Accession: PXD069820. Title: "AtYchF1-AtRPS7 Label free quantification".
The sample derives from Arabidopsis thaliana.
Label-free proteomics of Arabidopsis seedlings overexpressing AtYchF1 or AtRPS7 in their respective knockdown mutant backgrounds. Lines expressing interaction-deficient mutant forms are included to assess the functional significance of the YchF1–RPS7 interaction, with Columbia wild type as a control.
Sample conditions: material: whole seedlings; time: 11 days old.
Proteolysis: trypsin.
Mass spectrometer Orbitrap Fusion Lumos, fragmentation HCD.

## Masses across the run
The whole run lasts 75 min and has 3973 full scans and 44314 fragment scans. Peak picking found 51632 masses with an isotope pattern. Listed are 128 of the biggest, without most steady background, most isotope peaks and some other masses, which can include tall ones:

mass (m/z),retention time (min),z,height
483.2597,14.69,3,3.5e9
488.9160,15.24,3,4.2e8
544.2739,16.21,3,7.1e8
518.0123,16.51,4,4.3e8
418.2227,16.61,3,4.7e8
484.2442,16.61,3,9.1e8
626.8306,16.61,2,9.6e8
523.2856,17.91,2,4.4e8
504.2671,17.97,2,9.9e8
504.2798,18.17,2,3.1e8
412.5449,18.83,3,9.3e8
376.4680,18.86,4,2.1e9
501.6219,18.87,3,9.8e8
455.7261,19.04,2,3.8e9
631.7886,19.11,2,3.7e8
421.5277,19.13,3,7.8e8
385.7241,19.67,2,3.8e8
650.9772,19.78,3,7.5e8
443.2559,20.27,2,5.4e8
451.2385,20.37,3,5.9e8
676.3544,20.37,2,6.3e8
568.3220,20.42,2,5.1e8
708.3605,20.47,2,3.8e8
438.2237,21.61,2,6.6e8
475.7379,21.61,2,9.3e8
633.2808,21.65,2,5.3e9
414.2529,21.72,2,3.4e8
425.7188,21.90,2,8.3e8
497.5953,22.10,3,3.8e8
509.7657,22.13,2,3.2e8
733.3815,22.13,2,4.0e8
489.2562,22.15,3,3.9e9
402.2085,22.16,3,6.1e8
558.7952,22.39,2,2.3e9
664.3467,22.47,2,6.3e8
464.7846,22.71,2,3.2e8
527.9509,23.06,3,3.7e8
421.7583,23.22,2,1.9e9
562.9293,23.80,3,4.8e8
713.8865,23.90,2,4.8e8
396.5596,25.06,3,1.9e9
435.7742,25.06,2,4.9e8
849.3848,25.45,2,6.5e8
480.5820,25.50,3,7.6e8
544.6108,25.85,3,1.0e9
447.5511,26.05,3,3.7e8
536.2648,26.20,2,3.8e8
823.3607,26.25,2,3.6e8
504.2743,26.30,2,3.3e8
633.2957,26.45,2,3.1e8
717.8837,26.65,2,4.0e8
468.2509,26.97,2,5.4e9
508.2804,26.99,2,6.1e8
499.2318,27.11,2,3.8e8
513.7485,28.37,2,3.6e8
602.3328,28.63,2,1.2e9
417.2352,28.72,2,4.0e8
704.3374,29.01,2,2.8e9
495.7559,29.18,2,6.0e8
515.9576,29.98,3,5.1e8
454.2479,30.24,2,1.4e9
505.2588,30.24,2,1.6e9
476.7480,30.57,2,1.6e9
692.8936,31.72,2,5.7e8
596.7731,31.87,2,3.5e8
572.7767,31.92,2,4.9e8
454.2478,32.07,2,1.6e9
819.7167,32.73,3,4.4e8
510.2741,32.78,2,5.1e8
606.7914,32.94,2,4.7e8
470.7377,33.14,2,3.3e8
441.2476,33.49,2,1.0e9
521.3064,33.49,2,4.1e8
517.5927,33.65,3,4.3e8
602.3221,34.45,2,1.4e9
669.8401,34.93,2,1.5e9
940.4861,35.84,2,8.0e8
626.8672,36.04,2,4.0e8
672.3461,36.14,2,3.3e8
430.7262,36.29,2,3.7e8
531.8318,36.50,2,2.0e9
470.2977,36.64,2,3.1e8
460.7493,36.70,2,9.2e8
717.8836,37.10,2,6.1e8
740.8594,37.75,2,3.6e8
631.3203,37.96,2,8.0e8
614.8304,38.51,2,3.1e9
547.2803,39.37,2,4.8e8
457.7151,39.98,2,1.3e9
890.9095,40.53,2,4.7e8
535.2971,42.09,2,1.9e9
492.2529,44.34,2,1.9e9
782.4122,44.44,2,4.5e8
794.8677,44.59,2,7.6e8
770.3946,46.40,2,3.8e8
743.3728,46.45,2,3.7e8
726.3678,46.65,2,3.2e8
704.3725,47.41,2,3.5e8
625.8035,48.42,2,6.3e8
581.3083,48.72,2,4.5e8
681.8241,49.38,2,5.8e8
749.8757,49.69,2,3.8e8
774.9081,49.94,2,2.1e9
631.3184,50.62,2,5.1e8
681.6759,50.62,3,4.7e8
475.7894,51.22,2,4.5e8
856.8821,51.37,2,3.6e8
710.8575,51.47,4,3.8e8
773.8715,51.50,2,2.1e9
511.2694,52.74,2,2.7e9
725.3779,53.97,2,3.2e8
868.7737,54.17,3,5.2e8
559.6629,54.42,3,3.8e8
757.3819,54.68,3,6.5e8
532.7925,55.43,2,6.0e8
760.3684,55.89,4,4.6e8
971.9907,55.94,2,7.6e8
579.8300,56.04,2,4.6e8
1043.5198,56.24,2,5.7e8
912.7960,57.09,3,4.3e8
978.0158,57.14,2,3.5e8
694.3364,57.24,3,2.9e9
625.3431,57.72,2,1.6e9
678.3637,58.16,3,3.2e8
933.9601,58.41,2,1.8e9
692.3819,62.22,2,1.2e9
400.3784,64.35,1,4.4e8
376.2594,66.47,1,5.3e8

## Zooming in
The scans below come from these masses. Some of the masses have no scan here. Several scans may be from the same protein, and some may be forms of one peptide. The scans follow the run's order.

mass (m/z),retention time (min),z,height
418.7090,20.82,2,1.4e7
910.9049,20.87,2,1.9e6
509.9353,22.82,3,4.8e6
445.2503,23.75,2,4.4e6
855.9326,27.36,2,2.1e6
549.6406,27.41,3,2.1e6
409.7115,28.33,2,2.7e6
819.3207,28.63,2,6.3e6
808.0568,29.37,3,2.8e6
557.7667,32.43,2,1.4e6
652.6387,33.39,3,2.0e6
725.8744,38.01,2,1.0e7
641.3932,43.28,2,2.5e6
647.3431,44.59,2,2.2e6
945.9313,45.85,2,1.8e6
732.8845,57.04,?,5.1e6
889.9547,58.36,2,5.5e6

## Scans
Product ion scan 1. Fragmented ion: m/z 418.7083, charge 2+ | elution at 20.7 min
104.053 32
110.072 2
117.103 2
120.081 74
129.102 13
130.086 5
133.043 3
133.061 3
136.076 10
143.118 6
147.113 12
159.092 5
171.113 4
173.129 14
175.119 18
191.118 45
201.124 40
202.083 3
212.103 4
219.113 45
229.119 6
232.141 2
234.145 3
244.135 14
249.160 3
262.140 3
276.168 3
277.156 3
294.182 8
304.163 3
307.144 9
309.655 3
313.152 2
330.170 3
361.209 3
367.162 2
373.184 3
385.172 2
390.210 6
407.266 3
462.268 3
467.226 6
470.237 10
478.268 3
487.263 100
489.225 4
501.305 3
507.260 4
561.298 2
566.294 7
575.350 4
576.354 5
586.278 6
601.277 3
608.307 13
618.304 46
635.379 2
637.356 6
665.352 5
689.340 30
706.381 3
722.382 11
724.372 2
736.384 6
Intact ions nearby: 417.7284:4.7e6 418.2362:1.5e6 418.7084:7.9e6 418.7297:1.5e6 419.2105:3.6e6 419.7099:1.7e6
Matched peaks: 104.053 (M immonium); 120.081 (F immonium); 175.119 (y1+); 191.118 (a2+); 212.103 (internal PN); 219.113 (b2+); 244.135 (y4++); 276.168 (y2+); 309.655 (y5++); 313.152 (internal PNT); 373.184 (y3-NH3+); 390.210 (y3+); 470.237 (y4-NH3+); 487.263 (y4+); 601.277 (y5-NH3+); 618.304 (y5+); 689.340 (y6+)
Top hit: FAMPNTR
Probability correct: 0.99
Alternative assignments: none
From: ATP-dependent Clp protease proteolytic subunit 4, chloroplastic (CLPP4, Q94B60)

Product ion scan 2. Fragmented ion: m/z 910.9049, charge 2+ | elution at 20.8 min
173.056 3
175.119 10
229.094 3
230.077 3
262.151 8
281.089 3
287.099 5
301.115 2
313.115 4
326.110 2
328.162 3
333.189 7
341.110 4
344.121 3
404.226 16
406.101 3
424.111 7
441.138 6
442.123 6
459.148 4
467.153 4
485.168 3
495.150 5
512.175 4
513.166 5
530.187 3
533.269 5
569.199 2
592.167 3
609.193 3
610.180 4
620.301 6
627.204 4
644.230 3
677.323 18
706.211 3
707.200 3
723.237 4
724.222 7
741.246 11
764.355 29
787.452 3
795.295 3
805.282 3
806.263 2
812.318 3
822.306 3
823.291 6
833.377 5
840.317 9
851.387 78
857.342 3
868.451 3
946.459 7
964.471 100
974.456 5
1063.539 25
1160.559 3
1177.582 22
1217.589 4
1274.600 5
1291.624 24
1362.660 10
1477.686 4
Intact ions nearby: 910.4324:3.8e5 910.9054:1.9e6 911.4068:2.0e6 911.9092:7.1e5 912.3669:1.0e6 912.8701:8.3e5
Matched peaks: 173.056 (b2+); 175.119 (y1+); 229.094 (internal NN); 230.077 (b3+); 262.151 (y2+); 287.099 (internal DGN); 301.115 (internal NDA); 326.110 (b4-H2O+); 328.162 (internal NNV); 333.189 (y3+); 344.121 (b4+); 404.226 (y4+); 441.138 (b5-H2O+); 442.123 (b5-NH3+); 459.148 (b5+); 512.175 (b6-H2O+); 530.187 (b6+); 533.269 (y5+); 620.301 (y6+); 627.204 (b7-NH3+); 644.230 (b7+); 677.323 (y7+); 741.246 (b8-NH3+); 764.355 (y8+); 833.377 (y9-H2O+); 840.317 (b9-NH3+); 851.387 (y9+); 857.342 (b9+); 946.459 (y10-H2O+); 964.471 (y10+); 1063.539 (y11+); 1160.559 (y12-NH3+); 1177.582 (y12+); 1274.600 (y13-NH3+); 1291.624 (y13+); 1362.660 (y14+); 1477.686 (y15+)
Top hit: GDGNDANNVLSSGSEAASR
Probability correct: 0.99
Alternative assignments: none
From: Protein-lysine N-methyltransferase AT9943_LOCUS4789 (AT9943_LOCUS4789, A0A7G2E4J1)

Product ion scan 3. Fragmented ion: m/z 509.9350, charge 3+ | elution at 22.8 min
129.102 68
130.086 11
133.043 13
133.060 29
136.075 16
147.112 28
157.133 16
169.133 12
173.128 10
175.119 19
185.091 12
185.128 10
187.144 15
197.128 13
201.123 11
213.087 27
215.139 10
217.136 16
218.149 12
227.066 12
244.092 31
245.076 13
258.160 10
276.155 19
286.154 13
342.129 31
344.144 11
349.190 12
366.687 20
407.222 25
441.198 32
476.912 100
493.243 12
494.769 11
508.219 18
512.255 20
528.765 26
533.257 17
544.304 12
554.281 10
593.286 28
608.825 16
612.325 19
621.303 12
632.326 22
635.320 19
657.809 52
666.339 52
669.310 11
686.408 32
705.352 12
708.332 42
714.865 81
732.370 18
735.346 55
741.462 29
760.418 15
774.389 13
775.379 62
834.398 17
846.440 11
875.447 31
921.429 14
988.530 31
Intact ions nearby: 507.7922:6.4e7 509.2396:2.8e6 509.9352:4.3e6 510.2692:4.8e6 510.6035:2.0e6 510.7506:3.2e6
Matched peaks: 129.102 (y1-H2O+); 130.086 (y1-NH3+); 147.112 (y1+); 169.133 (a2+); 197.128 (b2+); 276.155 (y2+); 342.129 (internal PDE); 344.144 (internal DEV); 441.198 (b4+); 476.912 (y12+++); 494.769 (y8++); 533.257 (y4+); 544.304 (y9++); 554.281 (internal PDEVI); 608.825 (y10++); 632.326 (y5+); 666.339 (y11++); 669.310 (internal PDEVID); 714.865 (y12++); 760.418 (y6+); 875.447 (y7+); 988.530 (y8+)
Top hit: VPDEVIDKVQEEK
Probability correct: 0.99
Alternative assignments: none
From: Sm-like protein LSM4 (LSM4, F4K4E3)
Another precursor seems to contribute: VWNLSNC[Carbamidomethyl]K [z=2] - 286.154 (b2+); 508.219 (y4+); 621.303 (y5+); 735.346 (y6+); 921.429 (y7+)

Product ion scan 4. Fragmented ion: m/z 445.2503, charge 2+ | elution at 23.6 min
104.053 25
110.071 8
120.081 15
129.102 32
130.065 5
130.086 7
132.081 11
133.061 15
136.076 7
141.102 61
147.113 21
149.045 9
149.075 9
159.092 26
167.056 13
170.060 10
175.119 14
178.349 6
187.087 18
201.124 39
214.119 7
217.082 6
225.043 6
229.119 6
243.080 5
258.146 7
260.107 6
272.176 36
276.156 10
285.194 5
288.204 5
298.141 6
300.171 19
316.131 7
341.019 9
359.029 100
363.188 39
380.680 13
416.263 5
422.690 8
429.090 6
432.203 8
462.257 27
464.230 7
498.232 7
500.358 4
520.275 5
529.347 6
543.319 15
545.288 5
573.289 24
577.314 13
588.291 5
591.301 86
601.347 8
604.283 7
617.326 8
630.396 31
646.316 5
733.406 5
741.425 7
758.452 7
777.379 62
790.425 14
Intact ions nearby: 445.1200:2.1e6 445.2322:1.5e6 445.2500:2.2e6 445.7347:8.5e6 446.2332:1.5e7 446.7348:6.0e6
Matched peaks: 104.053 (M immonium); 129.102 (a2+); 175.119 (y1+); 214.119 (b3+); 464.230 (y4+); 577.314 (y5+); 733.406 (y7+); 790.425 (y8+)
Top hit: VGGVLAMSR
Probability correct: 0.90
Alternative assignments: none
From: Probable protein phosphatase 2C 76 (At5g53140, Q94AT1)
Another precursor seems to contribute: MQTLQLR [z=2] - 260.107 (b2+); 288.204 (y2+); 416.263 (y3+); 529.347 (y4+); 630.396 (y5+); 758.452 (y6+)

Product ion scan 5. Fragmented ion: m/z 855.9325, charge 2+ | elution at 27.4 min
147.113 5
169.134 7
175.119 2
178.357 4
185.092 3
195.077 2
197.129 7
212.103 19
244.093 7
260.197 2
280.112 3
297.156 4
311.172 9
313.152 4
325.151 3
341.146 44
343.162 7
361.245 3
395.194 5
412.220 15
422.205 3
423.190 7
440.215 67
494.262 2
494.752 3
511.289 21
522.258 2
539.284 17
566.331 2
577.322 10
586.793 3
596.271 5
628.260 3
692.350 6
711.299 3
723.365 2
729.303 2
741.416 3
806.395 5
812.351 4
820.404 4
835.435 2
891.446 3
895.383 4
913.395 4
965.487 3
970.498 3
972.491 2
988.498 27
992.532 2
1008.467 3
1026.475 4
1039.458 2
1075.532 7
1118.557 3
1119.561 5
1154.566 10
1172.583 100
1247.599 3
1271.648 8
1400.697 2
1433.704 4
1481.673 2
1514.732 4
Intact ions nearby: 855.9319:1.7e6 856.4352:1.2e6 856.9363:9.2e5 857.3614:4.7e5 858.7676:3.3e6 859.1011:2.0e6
Matched peaks: 147.113 (y1+); 169.134 (a2+); 185.092 (internal PS); 197.129 (b2+); 212.103 (internal PN); 244.093 (internal NE); 260.197 (y2+); 297.156 (internal PAQ); 311.172 (b3+); 325.151 (internal NEV-H2O); 341.146 (internal PNE); 343.162 (internal NEV); 361.245 (y3+); 412.220 (a4+); 422.205 (b4-H2O+); 423.190 (b4-NH3+); 440.215 (b4+); 494.752 (y9++); 511.289 (a5+); 522.258 (b5-NH3+); 539.284 (b5+); 577.322 (y5+); 586.793 (y11++); 596.271 (internal PSPAQD); 628.260 (internal PAQDSE); 692.350 (y6+); 723.365 (b7+); 806.395 (y15++); 988.498 (y9+); 1075.532 (y10+); 1154.566 (y11-H2O+); 1172.583 (y11+); 1271.648 (y12+); 1400.697 (y13+); 1514.732 (y14+)
Top hit: VPNEVPSPAQDSETLK
Probability correct: 0.99
Alternative assignments: none
From: Annexin D3 (ANN3, Q9SE45)
Another precursor seems to contribute: MSGEC[Carbamidomethyl]APNVSVSVSTSHTTISGGGSR [z=3] - 175.119 (y1+); 835.435 (y9+); 972.491 (y10+); 1247.599 (y13+); 1433.704 (y15+)

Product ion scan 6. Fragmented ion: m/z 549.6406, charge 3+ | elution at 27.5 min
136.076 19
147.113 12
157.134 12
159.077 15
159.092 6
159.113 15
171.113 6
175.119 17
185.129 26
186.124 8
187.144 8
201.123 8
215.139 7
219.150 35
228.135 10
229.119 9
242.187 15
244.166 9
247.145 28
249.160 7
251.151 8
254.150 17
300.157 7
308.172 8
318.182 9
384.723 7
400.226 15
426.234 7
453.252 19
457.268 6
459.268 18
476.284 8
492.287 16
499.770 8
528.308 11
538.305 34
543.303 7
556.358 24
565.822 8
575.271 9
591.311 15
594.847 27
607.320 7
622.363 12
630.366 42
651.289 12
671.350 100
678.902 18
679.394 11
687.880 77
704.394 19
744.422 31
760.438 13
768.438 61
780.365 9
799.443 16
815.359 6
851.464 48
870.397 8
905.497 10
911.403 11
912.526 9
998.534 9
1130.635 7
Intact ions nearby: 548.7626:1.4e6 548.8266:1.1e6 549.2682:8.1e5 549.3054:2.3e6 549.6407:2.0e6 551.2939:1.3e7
Matched peaks: 159.077 (b2+); 175.119 (y1+); 244.166 (a3+); 254.150 (b3-H2O+); 300.157 (internal LDA); 308.172 (internal GLH); 384.723 (y7++); 453.252 (y8++); 538.305 (y10++); 543.303 (p-H2O+++); 556.358 (y5+); 594.847 (y11++); 630.366 (y12++); 687.880 (y13++); 744.422 (y14++); 768.438 (y7+); 905.497 (y8+)
Top hit: GTLDAIGLHPDGPVKR via the M+1 peak
Probability correct: 0.99
Alternative assignments: none
From: Protein-lysine N-methyltransferase AT9943_LOCUS4789 (AT9943_LOCUS4789, A0A7G2E4J1)

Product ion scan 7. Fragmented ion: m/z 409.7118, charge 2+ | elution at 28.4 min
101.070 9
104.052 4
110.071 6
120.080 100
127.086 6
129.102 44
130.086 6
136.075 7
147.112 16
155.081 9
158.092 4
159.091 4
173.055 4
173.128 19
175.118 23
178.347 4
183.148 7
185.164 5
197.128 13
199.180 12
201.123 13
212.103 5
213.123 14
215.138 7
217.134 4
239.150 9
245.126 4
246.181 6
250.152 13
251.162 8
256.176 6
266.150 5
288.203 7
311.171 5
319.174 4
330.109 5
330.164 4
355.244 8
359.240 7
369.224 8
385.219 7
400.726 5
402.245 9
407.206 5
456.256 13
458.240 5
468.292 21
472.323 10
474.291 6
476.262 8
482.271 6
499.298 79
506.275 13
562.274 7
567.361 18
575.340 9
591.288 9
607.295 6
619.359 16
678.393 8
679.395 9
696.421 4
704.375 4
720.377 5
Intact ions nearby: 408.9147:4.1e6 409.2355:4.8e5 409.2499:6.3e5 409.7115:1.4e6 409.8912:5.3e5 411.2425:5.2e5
Matched peaks: 120.080 (F immonium); 158.092 (y1-NH3+); 173.055 (b2+); 175.118 (y1+); 250.152 (y4++); 288.203 (y2+); 385.219 (y3-NH3+); 402.245 (y3+); 482.271 (y4-NH3+); 499.298 (y4+)
Top hit: DGFPNIR
Probability correct: 0.99
Alternative assignments: none
From: Protein-lysine N-methyltransferase AT9943_LOCUS4789 (AT9943_LOCUS4789, A0A7G2E4J1)

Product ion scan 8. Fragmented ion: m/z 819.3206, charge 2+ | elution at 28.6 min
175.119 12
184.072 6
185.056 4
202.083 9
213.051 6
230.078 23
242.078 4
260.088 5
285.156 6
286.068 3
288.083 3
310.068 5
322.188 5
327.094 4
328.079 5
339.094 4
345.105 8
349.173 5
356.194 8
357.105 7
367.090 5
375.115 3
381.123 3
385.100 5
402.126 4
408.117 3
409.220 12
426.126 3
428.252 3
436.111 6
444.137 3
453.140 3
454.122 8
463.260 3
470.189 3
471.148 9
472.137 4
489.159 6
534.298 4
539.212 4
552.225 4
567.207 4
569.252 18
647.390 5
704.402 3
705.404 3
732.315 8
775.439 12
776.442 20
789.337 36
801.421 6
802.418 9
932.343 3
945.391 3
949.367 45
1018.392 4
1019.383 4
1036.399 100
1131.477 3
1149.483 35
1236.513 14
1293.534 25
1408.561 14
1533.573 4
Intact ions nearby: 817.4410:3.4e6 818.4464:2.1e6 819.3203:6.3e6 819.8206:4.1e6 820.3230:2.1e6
Matched peaks: 175.119 (y1+); 202.083 (a2+); 213.051 (b2-NH3+); 230.078 (b2+); 242.078 (internal DGS-H2O); 260.088 (internal DGS); 288.083 (internal DDG); 322.188 (y2+); 327.094 (b3-H2O+); 328.079 (b3-NH3+); 345.105 (b3+); 375.115 (internal DDGS); 381.123 (internal C[Carbamidomethyl]GY); 385.100 (b4-NH3+); 402.126 (b4+); 409.220 (y3+); 471.148 (b5-H2O+); 472.137 (b5-NH3+); 489.159 (b5+); 552.225 (y4-NH3+); 569.252 (y4+); 732.315 (y5+); 789.337 (y6+); 932.343 (y7-NH3+); 949.367 (y7+); 1018.392 (y8-H2O+); 1036.399 (y8+); 1131.477 (y9-H2O+); 1149.483 (y9+); 1236.513 (y10+); 1293.534 (y11+); 1408.561 (y12+)
Top hit: NDDGSLSC[Carbamidomethyl]GYC[Carbamidomethyl]SFR
Probability correct: 0.99
Alternative assignments: none
From: Probable protein phosphatase 2C 76 (At5g53140, Q94AT1)

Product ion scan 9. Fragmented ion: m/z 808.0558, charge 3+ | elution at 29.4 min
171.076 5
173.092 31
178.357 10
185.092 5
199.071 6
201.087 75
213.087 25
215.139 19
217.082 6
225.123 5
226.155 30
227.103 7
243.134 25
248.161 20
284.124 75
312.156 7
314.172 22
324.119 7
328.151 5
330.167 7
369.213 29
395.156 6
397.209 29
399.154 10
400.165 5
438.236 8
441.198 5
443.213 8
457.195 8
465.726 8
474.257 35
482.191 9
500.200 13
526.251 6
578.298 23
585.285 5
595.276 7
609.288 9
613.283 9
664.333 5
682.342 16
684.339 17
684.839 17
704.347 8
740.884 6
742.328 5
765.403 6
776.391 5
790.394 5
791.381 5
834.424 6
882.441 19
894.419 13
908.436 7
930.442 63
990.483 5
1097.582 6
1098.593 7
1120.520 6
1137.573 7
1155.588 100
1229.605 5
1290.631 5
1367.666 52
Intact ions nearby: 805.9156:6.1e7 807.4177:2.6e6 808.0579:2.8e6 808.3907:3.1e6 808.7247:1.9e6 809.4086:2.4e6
Matched peaks: 173.092 (a2+); 185.092 (internal PD-CO); 199.071 (internal ES-H2O); 201.087 (b2+); 213.087 (internal PD); 215.139 (internal EL-CO); 217.082 (internal ES); 225.123 (internal EL-H2O); 226.155 (internal PK); 227.103 (internal EP); 243.134 (internal EL); 248.161 (y2+); 284.124 (internal PDA); 312.156 (internal LES-H2O); 314.172 (b3+); 328.151 (internal PET); 330.167 (internal LES); 397.209 (internal PDAI); 438.236 (internal PDPK); 443.213 (b4+); 457.195 (internal PETE); 465.726 (y8++); 474.257 (y4+); 578.298 (y10++); 585.285 (y5-H2O+); 609.288 (internal PDAIPD); 664.333 (internal PDPKPE); 682.342 (internal PKPETE); 684.339 (y12++); 684.839 (y12++ M+1); 704.347 (y6+); 740.884 (y13++); 776.391 (y14++); 882.441 (y16++); 930.442 (y8+); 990.483 (y18++); 1137.573 (y10-H2O+); 1155.588 (y10+); 1367.666 (y12+)
Top hit: AELESEPDAIPDPKPETEPETK
Probability correct: 0.99
Alternative assignments: none
From: Probable protein phosphatase 2C 76 (At5g53140, Q94AT1)

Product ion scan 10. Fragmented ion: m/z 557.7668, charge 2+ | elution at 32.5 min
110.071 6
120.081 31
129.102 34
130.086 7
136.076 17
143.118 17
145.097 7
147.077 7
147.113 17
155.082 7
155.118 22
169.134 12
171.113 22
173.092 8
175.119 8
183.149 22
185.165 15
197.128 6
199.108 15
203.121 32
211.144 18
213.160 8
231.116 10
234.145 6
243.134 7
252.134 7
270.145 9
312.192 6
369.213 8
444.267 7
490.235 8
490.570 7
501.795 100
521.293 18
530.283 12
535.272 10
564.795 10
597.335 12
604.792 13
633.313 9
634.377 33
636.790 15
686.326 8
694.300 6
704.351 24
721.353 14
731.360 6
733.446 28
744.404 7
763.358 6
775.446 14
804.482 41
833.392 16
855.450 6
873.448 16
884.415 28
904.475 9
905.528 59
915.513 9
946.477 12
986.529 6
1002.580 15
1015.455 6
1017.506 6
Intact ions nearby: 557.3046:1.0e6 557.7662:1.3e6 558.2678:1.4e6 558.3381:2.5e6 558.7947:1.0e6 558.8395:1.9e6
Matched peaks: 129.102 (y1-H2O+); 130.086 (y1-NH3+); 136.076 (Y immonium); 147.113 (y1+); 203.121 (a2+); 231.116 (b2+); 234.145 (y2+); 535.272 (y5+); 721.353 (y6+); 884.415 (y7+); 1015.455 (y8+)
Top hit: VMYWDSVSK
Probability correct: 0.90
Alternative assignments: none
From: Protein-lysine N-methyltransferase AT9943_LOCUS4789 (AT9943_LOCUS4789, A0A7G2E4J1)
Another precursor seems to contribute: LPTAVLSTSVK [z=2] - 211.144 (b2+); 312.192 (b3+); 521.293 (y5+); 634.377 (y6+); 733.446 (y7+); 804.482 (y8+); 905.528 (y9+); 1002.580 (y10+)

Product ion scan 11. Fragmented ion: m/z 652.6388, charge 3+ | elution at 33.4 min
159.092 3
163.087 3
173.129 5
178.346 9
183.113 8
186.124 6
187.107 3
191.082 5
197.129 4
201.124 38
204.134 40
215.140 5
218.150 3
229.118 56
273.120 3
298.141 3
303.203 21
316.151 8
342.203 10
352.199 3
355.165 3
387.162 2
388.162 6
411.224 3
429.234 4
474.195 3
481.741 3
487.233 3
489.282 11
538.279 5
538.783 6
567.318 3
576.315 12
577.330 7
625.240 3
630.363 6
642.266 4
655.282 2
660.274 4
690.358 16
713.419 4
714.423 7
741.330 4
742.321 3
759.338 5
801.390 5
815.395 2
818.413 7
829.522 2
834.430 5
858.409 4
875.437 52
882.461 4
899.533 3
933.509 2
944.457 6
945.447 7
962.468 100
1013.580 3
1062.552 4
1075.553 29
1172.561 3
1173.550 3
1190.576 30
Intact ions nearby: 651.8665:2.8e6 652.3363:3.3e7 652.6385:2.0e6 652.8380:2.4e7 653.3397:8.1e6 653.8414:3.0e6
Matched peaks: 186.124 (y2-H2O+); 187.107 (y2-NH3+); 204.134 (y2+); 303.203 (y3+); 352.199 (b3+); 567.318 (y5+); 882.461 (y8+)
Top hit: IHTPSFAC[Carbamidomethyl]C[Carbamidomethyl]SEVYTVGK
Probability correct: 0.85
Alternative assignments: none
From: Non-specific lipid transfer protein GPI-anchored 17 (LTPG17, Q8GYS8)
Another precursor seems to contribute: IDISGQNSWVGK [z=2] - 229.118 (b2+); 342.203 (b3+); 429.234 (b4+); 489.282 (y4+); 576.315 (y5+); 690.358 (y6+); 815.395 (b8+); 818.413 (y7+); 875.437 (y8+); 962.468 (y9+); 1075.553 (y10+); 1190.576 (y11+)

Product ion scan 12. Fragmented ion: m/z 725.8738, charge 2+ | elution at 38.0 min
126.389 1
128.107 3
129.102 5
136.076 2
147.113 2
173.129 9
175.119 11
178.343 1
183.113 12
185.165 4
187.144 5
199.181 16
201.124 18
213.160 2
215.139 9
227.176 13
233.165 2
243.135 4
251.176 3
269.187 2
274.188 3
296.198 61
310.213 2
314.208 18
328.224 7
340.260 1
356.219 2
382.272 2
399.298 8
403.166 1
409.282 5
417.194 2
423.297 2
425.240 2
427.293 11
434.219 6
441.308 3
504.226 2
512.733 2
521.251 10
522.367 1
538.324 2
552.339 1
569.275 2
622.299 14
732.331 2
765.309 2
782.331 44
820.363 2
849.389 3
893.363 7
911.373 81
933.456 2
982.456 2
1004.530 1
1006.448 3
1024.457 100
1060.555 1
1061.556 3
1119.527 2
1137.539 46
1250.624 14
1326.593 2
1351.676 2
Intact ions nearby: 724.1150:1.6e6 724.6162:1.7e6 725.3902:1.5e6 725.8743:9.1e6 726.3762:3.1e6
Matched peaks: 173.129 (a2+); 175.119 (y1+); 183.113 (b2-H2O+); 187.144 (internal TI-CO); 199.181 (internal II-CO); 201.124 (b2+); 215.139 (internal TI); 227.176 (internal II); 243.135 (internal LE); 274.188 (y2+); 296.198 (b3-H2O+); 310.213 (internal TII-H2O); 314.208 (b3+); 328.224 (internal TII); 340.260 (internal IIL); 356.219 (internal ILE); 399.298 (a4+); 403.166 (internal LEC[Carbamidomethyl]); 409.282 (b4-H2O+); 417.194 (y3-NH3+); 427.293 (b4+); 434.219 (y3+); 441.308 (internal TIIL); 504.226 (y4-NH3+); 512.733 (y8++); 521.251 (y4+); 522.367 (b5-H2O+); 569.275 (y9++); 622.299 (y5+); 765.309 (y6-NH3+); 782.331 (y6+); 893.363 (y7-H2O+); 911.373 (y7+); 1006.448 (y8-H2O+); 1024.457 (y8+); 1119.527 (y9-H2O+); 1137.539 (y9+); 1250.624 (y10+); 1351.676 (y11+)
Top hit: VTIILEC[Carbamidomethyl]TSC[Carbamidomethyl]VR
Probability correct: 0.99
Alternative assignments: none
From: Large ribosomal subunit protein bL33c (rpl33, P56796)

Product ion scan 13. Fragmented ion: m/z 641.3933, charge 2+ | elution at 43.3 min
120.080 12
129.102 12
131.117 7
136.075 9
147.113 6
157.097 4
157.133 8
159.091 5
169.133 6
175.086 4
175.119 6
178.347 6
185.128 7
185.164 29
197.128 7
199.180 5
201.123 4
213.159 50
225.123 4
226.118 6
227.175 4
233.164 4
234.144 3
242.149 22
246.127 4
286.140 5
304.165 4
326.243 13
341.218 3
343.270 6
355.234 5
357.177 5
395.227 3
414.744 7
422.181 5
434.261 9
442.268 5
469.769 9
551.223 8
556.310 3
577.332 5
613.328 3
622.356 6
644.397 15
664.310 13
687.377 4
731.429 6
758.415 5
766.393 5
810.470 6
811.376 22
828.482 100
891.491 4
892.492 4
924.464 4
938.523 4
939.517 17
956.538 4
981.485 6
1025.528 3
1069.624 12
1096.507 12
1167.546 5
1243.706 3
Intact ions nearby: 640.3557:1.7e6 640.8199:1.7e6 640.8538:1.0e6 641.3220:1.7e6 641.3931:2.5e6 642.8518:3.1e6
Matched peaks: 129.102 (y1-H2O+); 147.113 (y1+); 185.164 (a2+); 199.180 (internal LL-CO); 201.123 (internal IS); 213.159 (b2+); 226.118 (internal QP); 227.175 (internal LL); 234.144 (y2+); 242.149 (internal LQ); 326.243 (b3+); 355.234 (internal LLQ); 395.227 (internal PSPI); 414.744 (y8++); 434.261 (y4+); 469.769 (y9-H2O++); 644.397 (y6+); 731.429 (y7+); 810.470 (y8-H2O+); 828.482 (y8+); 938.523 (y9-H2O+); 939.517 (y9-NH3+); 956.538 (y9+); 1069.624 (y10+)
Top hit: VLLQPSPISLSK
Probability correct: 0.99
Alternative assignments: none
From: Aminopeptidase P1 (APP1, F4JQH3)
Another precursor seems to contribute: LADGLFLESC[Carbamidomethyl]R [z=2] - 175.119 (y1+); 185.128 (b2+); 357.177 (b4+); 422.181 (y3+); 551.223 (y4+); 664.310 (y5+); 811.376 (y6+); 924.464 (y7+); 981.485 (y8+); 1096.507 (y9+); 1167.546 (y10+)

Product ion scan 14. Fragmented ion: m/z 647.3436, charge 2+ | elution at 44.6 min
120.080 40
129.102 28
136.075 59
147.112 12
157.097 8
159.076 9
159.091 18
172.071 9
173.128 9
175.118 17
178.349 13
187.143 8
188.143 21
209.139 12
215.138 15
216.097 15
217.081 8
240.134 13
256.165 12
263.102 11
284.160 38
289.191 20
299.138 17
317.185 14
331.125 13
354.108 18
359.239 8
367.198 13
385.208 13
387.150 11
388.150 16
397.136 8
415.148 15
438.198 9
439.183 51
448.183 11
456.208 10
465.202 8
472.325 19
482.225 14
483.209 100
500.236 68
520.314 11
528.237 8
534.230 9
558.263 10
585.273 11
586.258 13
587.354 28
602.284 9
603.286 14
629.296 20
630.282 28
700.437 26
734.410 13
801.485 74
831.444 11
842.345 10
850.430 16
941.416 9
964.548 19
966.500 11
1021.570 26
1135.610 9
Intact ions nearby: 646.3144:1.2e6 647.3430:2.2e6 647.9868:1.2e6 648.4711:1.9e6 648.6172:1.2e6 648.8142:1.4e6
Matched peaks: 136.075 (Y immonium); 159.076 (b2+); 175.118 (y1+); 359.239 (y3+); 472.325 (y4+); 587.354 (y5+); 700.437 (y6+); 801.485 (y7+); 964.548 (y8+); 1021.570 (y9+); 1135.610 (y10+)
Top hit: GTNGYTLDILAR
Probability correct: 0.99
Alternative assignments: none
From: Aminopeptidase P1 (APP1, F4JQH3)

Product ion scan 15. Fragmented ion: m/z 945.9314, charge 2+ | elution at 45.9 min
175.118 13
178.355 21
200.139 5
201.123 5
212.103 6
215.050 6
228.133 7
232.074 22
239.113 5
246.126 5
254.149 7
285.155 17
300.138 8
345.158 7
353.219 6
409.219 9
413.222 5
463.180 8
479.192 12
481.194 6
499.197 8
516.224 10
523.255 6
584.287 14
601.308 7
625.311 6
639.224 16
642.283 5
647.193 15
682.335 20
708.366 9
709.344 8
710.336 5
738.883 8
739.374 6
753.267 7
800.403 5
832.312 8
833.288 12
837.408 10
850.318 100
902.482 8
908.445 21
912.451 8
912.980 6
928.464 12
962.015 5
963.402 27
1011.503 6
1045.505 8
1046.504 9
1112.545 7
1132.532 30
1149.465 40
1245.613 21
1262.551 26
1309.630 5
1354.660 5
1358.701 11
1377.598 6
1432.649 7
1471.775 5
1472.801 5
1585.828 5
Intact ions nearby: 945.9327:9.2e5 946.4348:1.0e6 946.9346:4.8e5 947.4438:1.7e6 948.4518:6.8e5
Matched peaks: 200.139 (internal LN-CO); 212.103 (internal PN); 228.133 (internal LN); 232.074 (b2+); 285.155 (internal LNG); 345.158 (b3+); 479.192 (y4+); 499.197 (b5-NH3+); 516.224 (b5+); 639.224 (y5+); 647.193 (internal PNC[Carbamidomethyl]C[Carbamidomethyl]D); 753.267 (y6+); 832.312 (y7-H2O+); 833.288 (y7-NH3+); 850.318 (y7+); 928.464 (b9+); 963.402 (y8+); 1149.465 (y10+); 1262.551 (y11+); 1432.649 (y13+)
Top hit: AC[Carbamidomethyl]LNGIIGELPNC[Carbamidomethyl]C[Carbamidomethyl]DGK
Probability correct: 0.99
Alternative assignments: none
From: Cysteine-rich repeat secretory protein 38 (CRRSP38, Q9LRJ9)

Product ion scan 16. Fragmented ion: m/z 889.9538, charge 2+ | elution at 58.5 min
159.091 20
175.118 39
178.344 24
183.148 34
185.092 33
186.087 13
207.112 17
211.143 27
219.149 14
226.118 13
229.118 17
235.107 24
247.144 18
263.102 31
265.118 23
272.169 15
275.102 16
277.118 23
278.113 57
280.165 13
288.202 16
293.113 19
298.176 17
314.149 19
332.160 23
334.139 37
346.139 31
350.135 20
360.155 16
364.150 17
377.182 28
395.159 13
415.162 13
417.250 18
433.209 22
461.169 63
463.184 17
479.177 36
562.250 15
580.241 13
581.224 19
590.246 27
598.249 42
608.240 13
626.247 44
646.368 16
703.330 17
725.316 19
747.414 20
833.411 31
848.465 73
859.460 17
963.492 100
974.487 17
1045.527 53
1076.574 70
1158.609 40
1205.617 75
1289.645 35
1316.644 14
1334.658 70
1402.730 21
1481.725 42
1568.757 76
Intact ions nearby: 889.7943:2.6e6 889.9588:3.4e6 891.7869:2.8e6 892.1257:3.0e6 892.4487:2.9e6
Matched peaks: 175.118 (y1+); 183.148 (a2+); 211.143 (b2+); 280.165 (b3-H2O+); 288.202 (y2+); 298.176 (b3+); 314.149 (internal PSF-H2O); 332.160 (internal PSF); 346.139 (internal SFE-H2O); 364.150 (internal SFE); 590.246 (internal PSFEE); 646.368 (y5+); 703.330 (b6+); 747.414 (y6+); 833.411 (y14++); 848.465 (y7+); 963.492 (y8+); 1076.574 (y9+); 1205.617 (y10+); 1316.644 (y11-H2O+); 1334.658 (y11+); 1481.725 (y12+); 1568.757 (y13+)
Top hit: LPSFEELDTTNMLLR
Probability correct: 0.99
Alternative assignments: none
From: Protein-lysine N-methyltransferase AT9943_LOCUS4789 (AT9943_LOCUS4789, A0A7G2E4J1)

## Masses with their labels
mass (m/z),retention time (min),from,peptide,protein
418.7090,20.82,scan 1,FAMPNTR,CLPP4
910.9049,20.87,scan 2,GDGNDANNVLSSGSEAASR,Protein-lysine N-methyltransferase AT9943_LOCUS4789 (A0A7G2E4J1)
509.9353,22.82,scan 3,VPDEVIDKVQEEK,LSM4
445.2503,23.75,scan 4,VGGVLAMSR,At5g53140
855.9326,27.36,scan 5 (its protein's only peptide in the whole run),VPNEVPSPAQDSETLK,ANN3 (rests on one peptide)
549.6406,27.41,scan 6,GTLDAIGLHPDGPVKR via the M+1 peak,Protein-lysine N-methyltransferase AT9943_LOCUS4789 (A0A7G2E4J1)
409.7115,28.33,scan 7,DGFPNIR,Protein-lysine N-methyltransferase AT9943_LOCUS4789 (A0A7G2E4J1)
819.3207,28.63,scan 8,NDDGSLSC[Carbamidomethyl]GYC[Carbamidomethyl]SFR,At5g53140
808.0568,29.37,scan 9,AELESEPDAIPDPKPETEPETK,At5g53140
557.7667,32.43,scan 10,VMYWDSVSK,Protein-lysine N-methyltransferase AT9943_LOCUS4789 (A0A7G2E4J1)
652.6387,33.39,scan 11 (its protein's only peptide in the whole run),IHTPSFAC[Carbamidomethyl]C[Carbamidomethyl]SEVYTVGK,LTPG17 (rests on one peptide)
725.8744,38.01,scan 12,VTIILEC[Carbamidomethyl]TSC[Carbamidomethyl]VR,rpl33
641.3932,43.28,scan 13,VLLQPSPISLSK,APP1
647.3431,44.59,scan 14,GTNGYTLDILAR,APP1
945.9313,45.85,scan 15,AC[Carbamidomethyl]LNGIIGELPNC[Carbamidomethyl]C[Carbamidomethyl]DGK,CRRSP38
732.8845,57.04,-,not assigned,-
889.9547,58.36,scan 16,LPSFEELDTTNMLLR,Protein-lysine N-methyltransferase AT9943_LOCUS4789 (A0A7G2E4J1)

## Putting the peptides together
- Scans 2, 6, 7, 10 and 16: 5 peptides of Protein-lysine N-methyltransferase AT9943_LOCUS4789 (AT9943_LOCUS4789, A0A7G2E4J1). These scans cover residues 215-221, 243-267, 304-322 and 392-406 of its 623 residues.
- Scans 4, 8 and 9: 3 peptides of Probable protein phosphatase 2C 76 (At5g53140, Q94AT1). These scans cover residues 95-108, 257-265 and 393-414 of its 420 residues.
- Scans 13 and 14: 2 peptides of Aminopeptidase P1 (APP1, F4JQH3). These scans cover residues 312-323 and 487-498 of its 645 residues.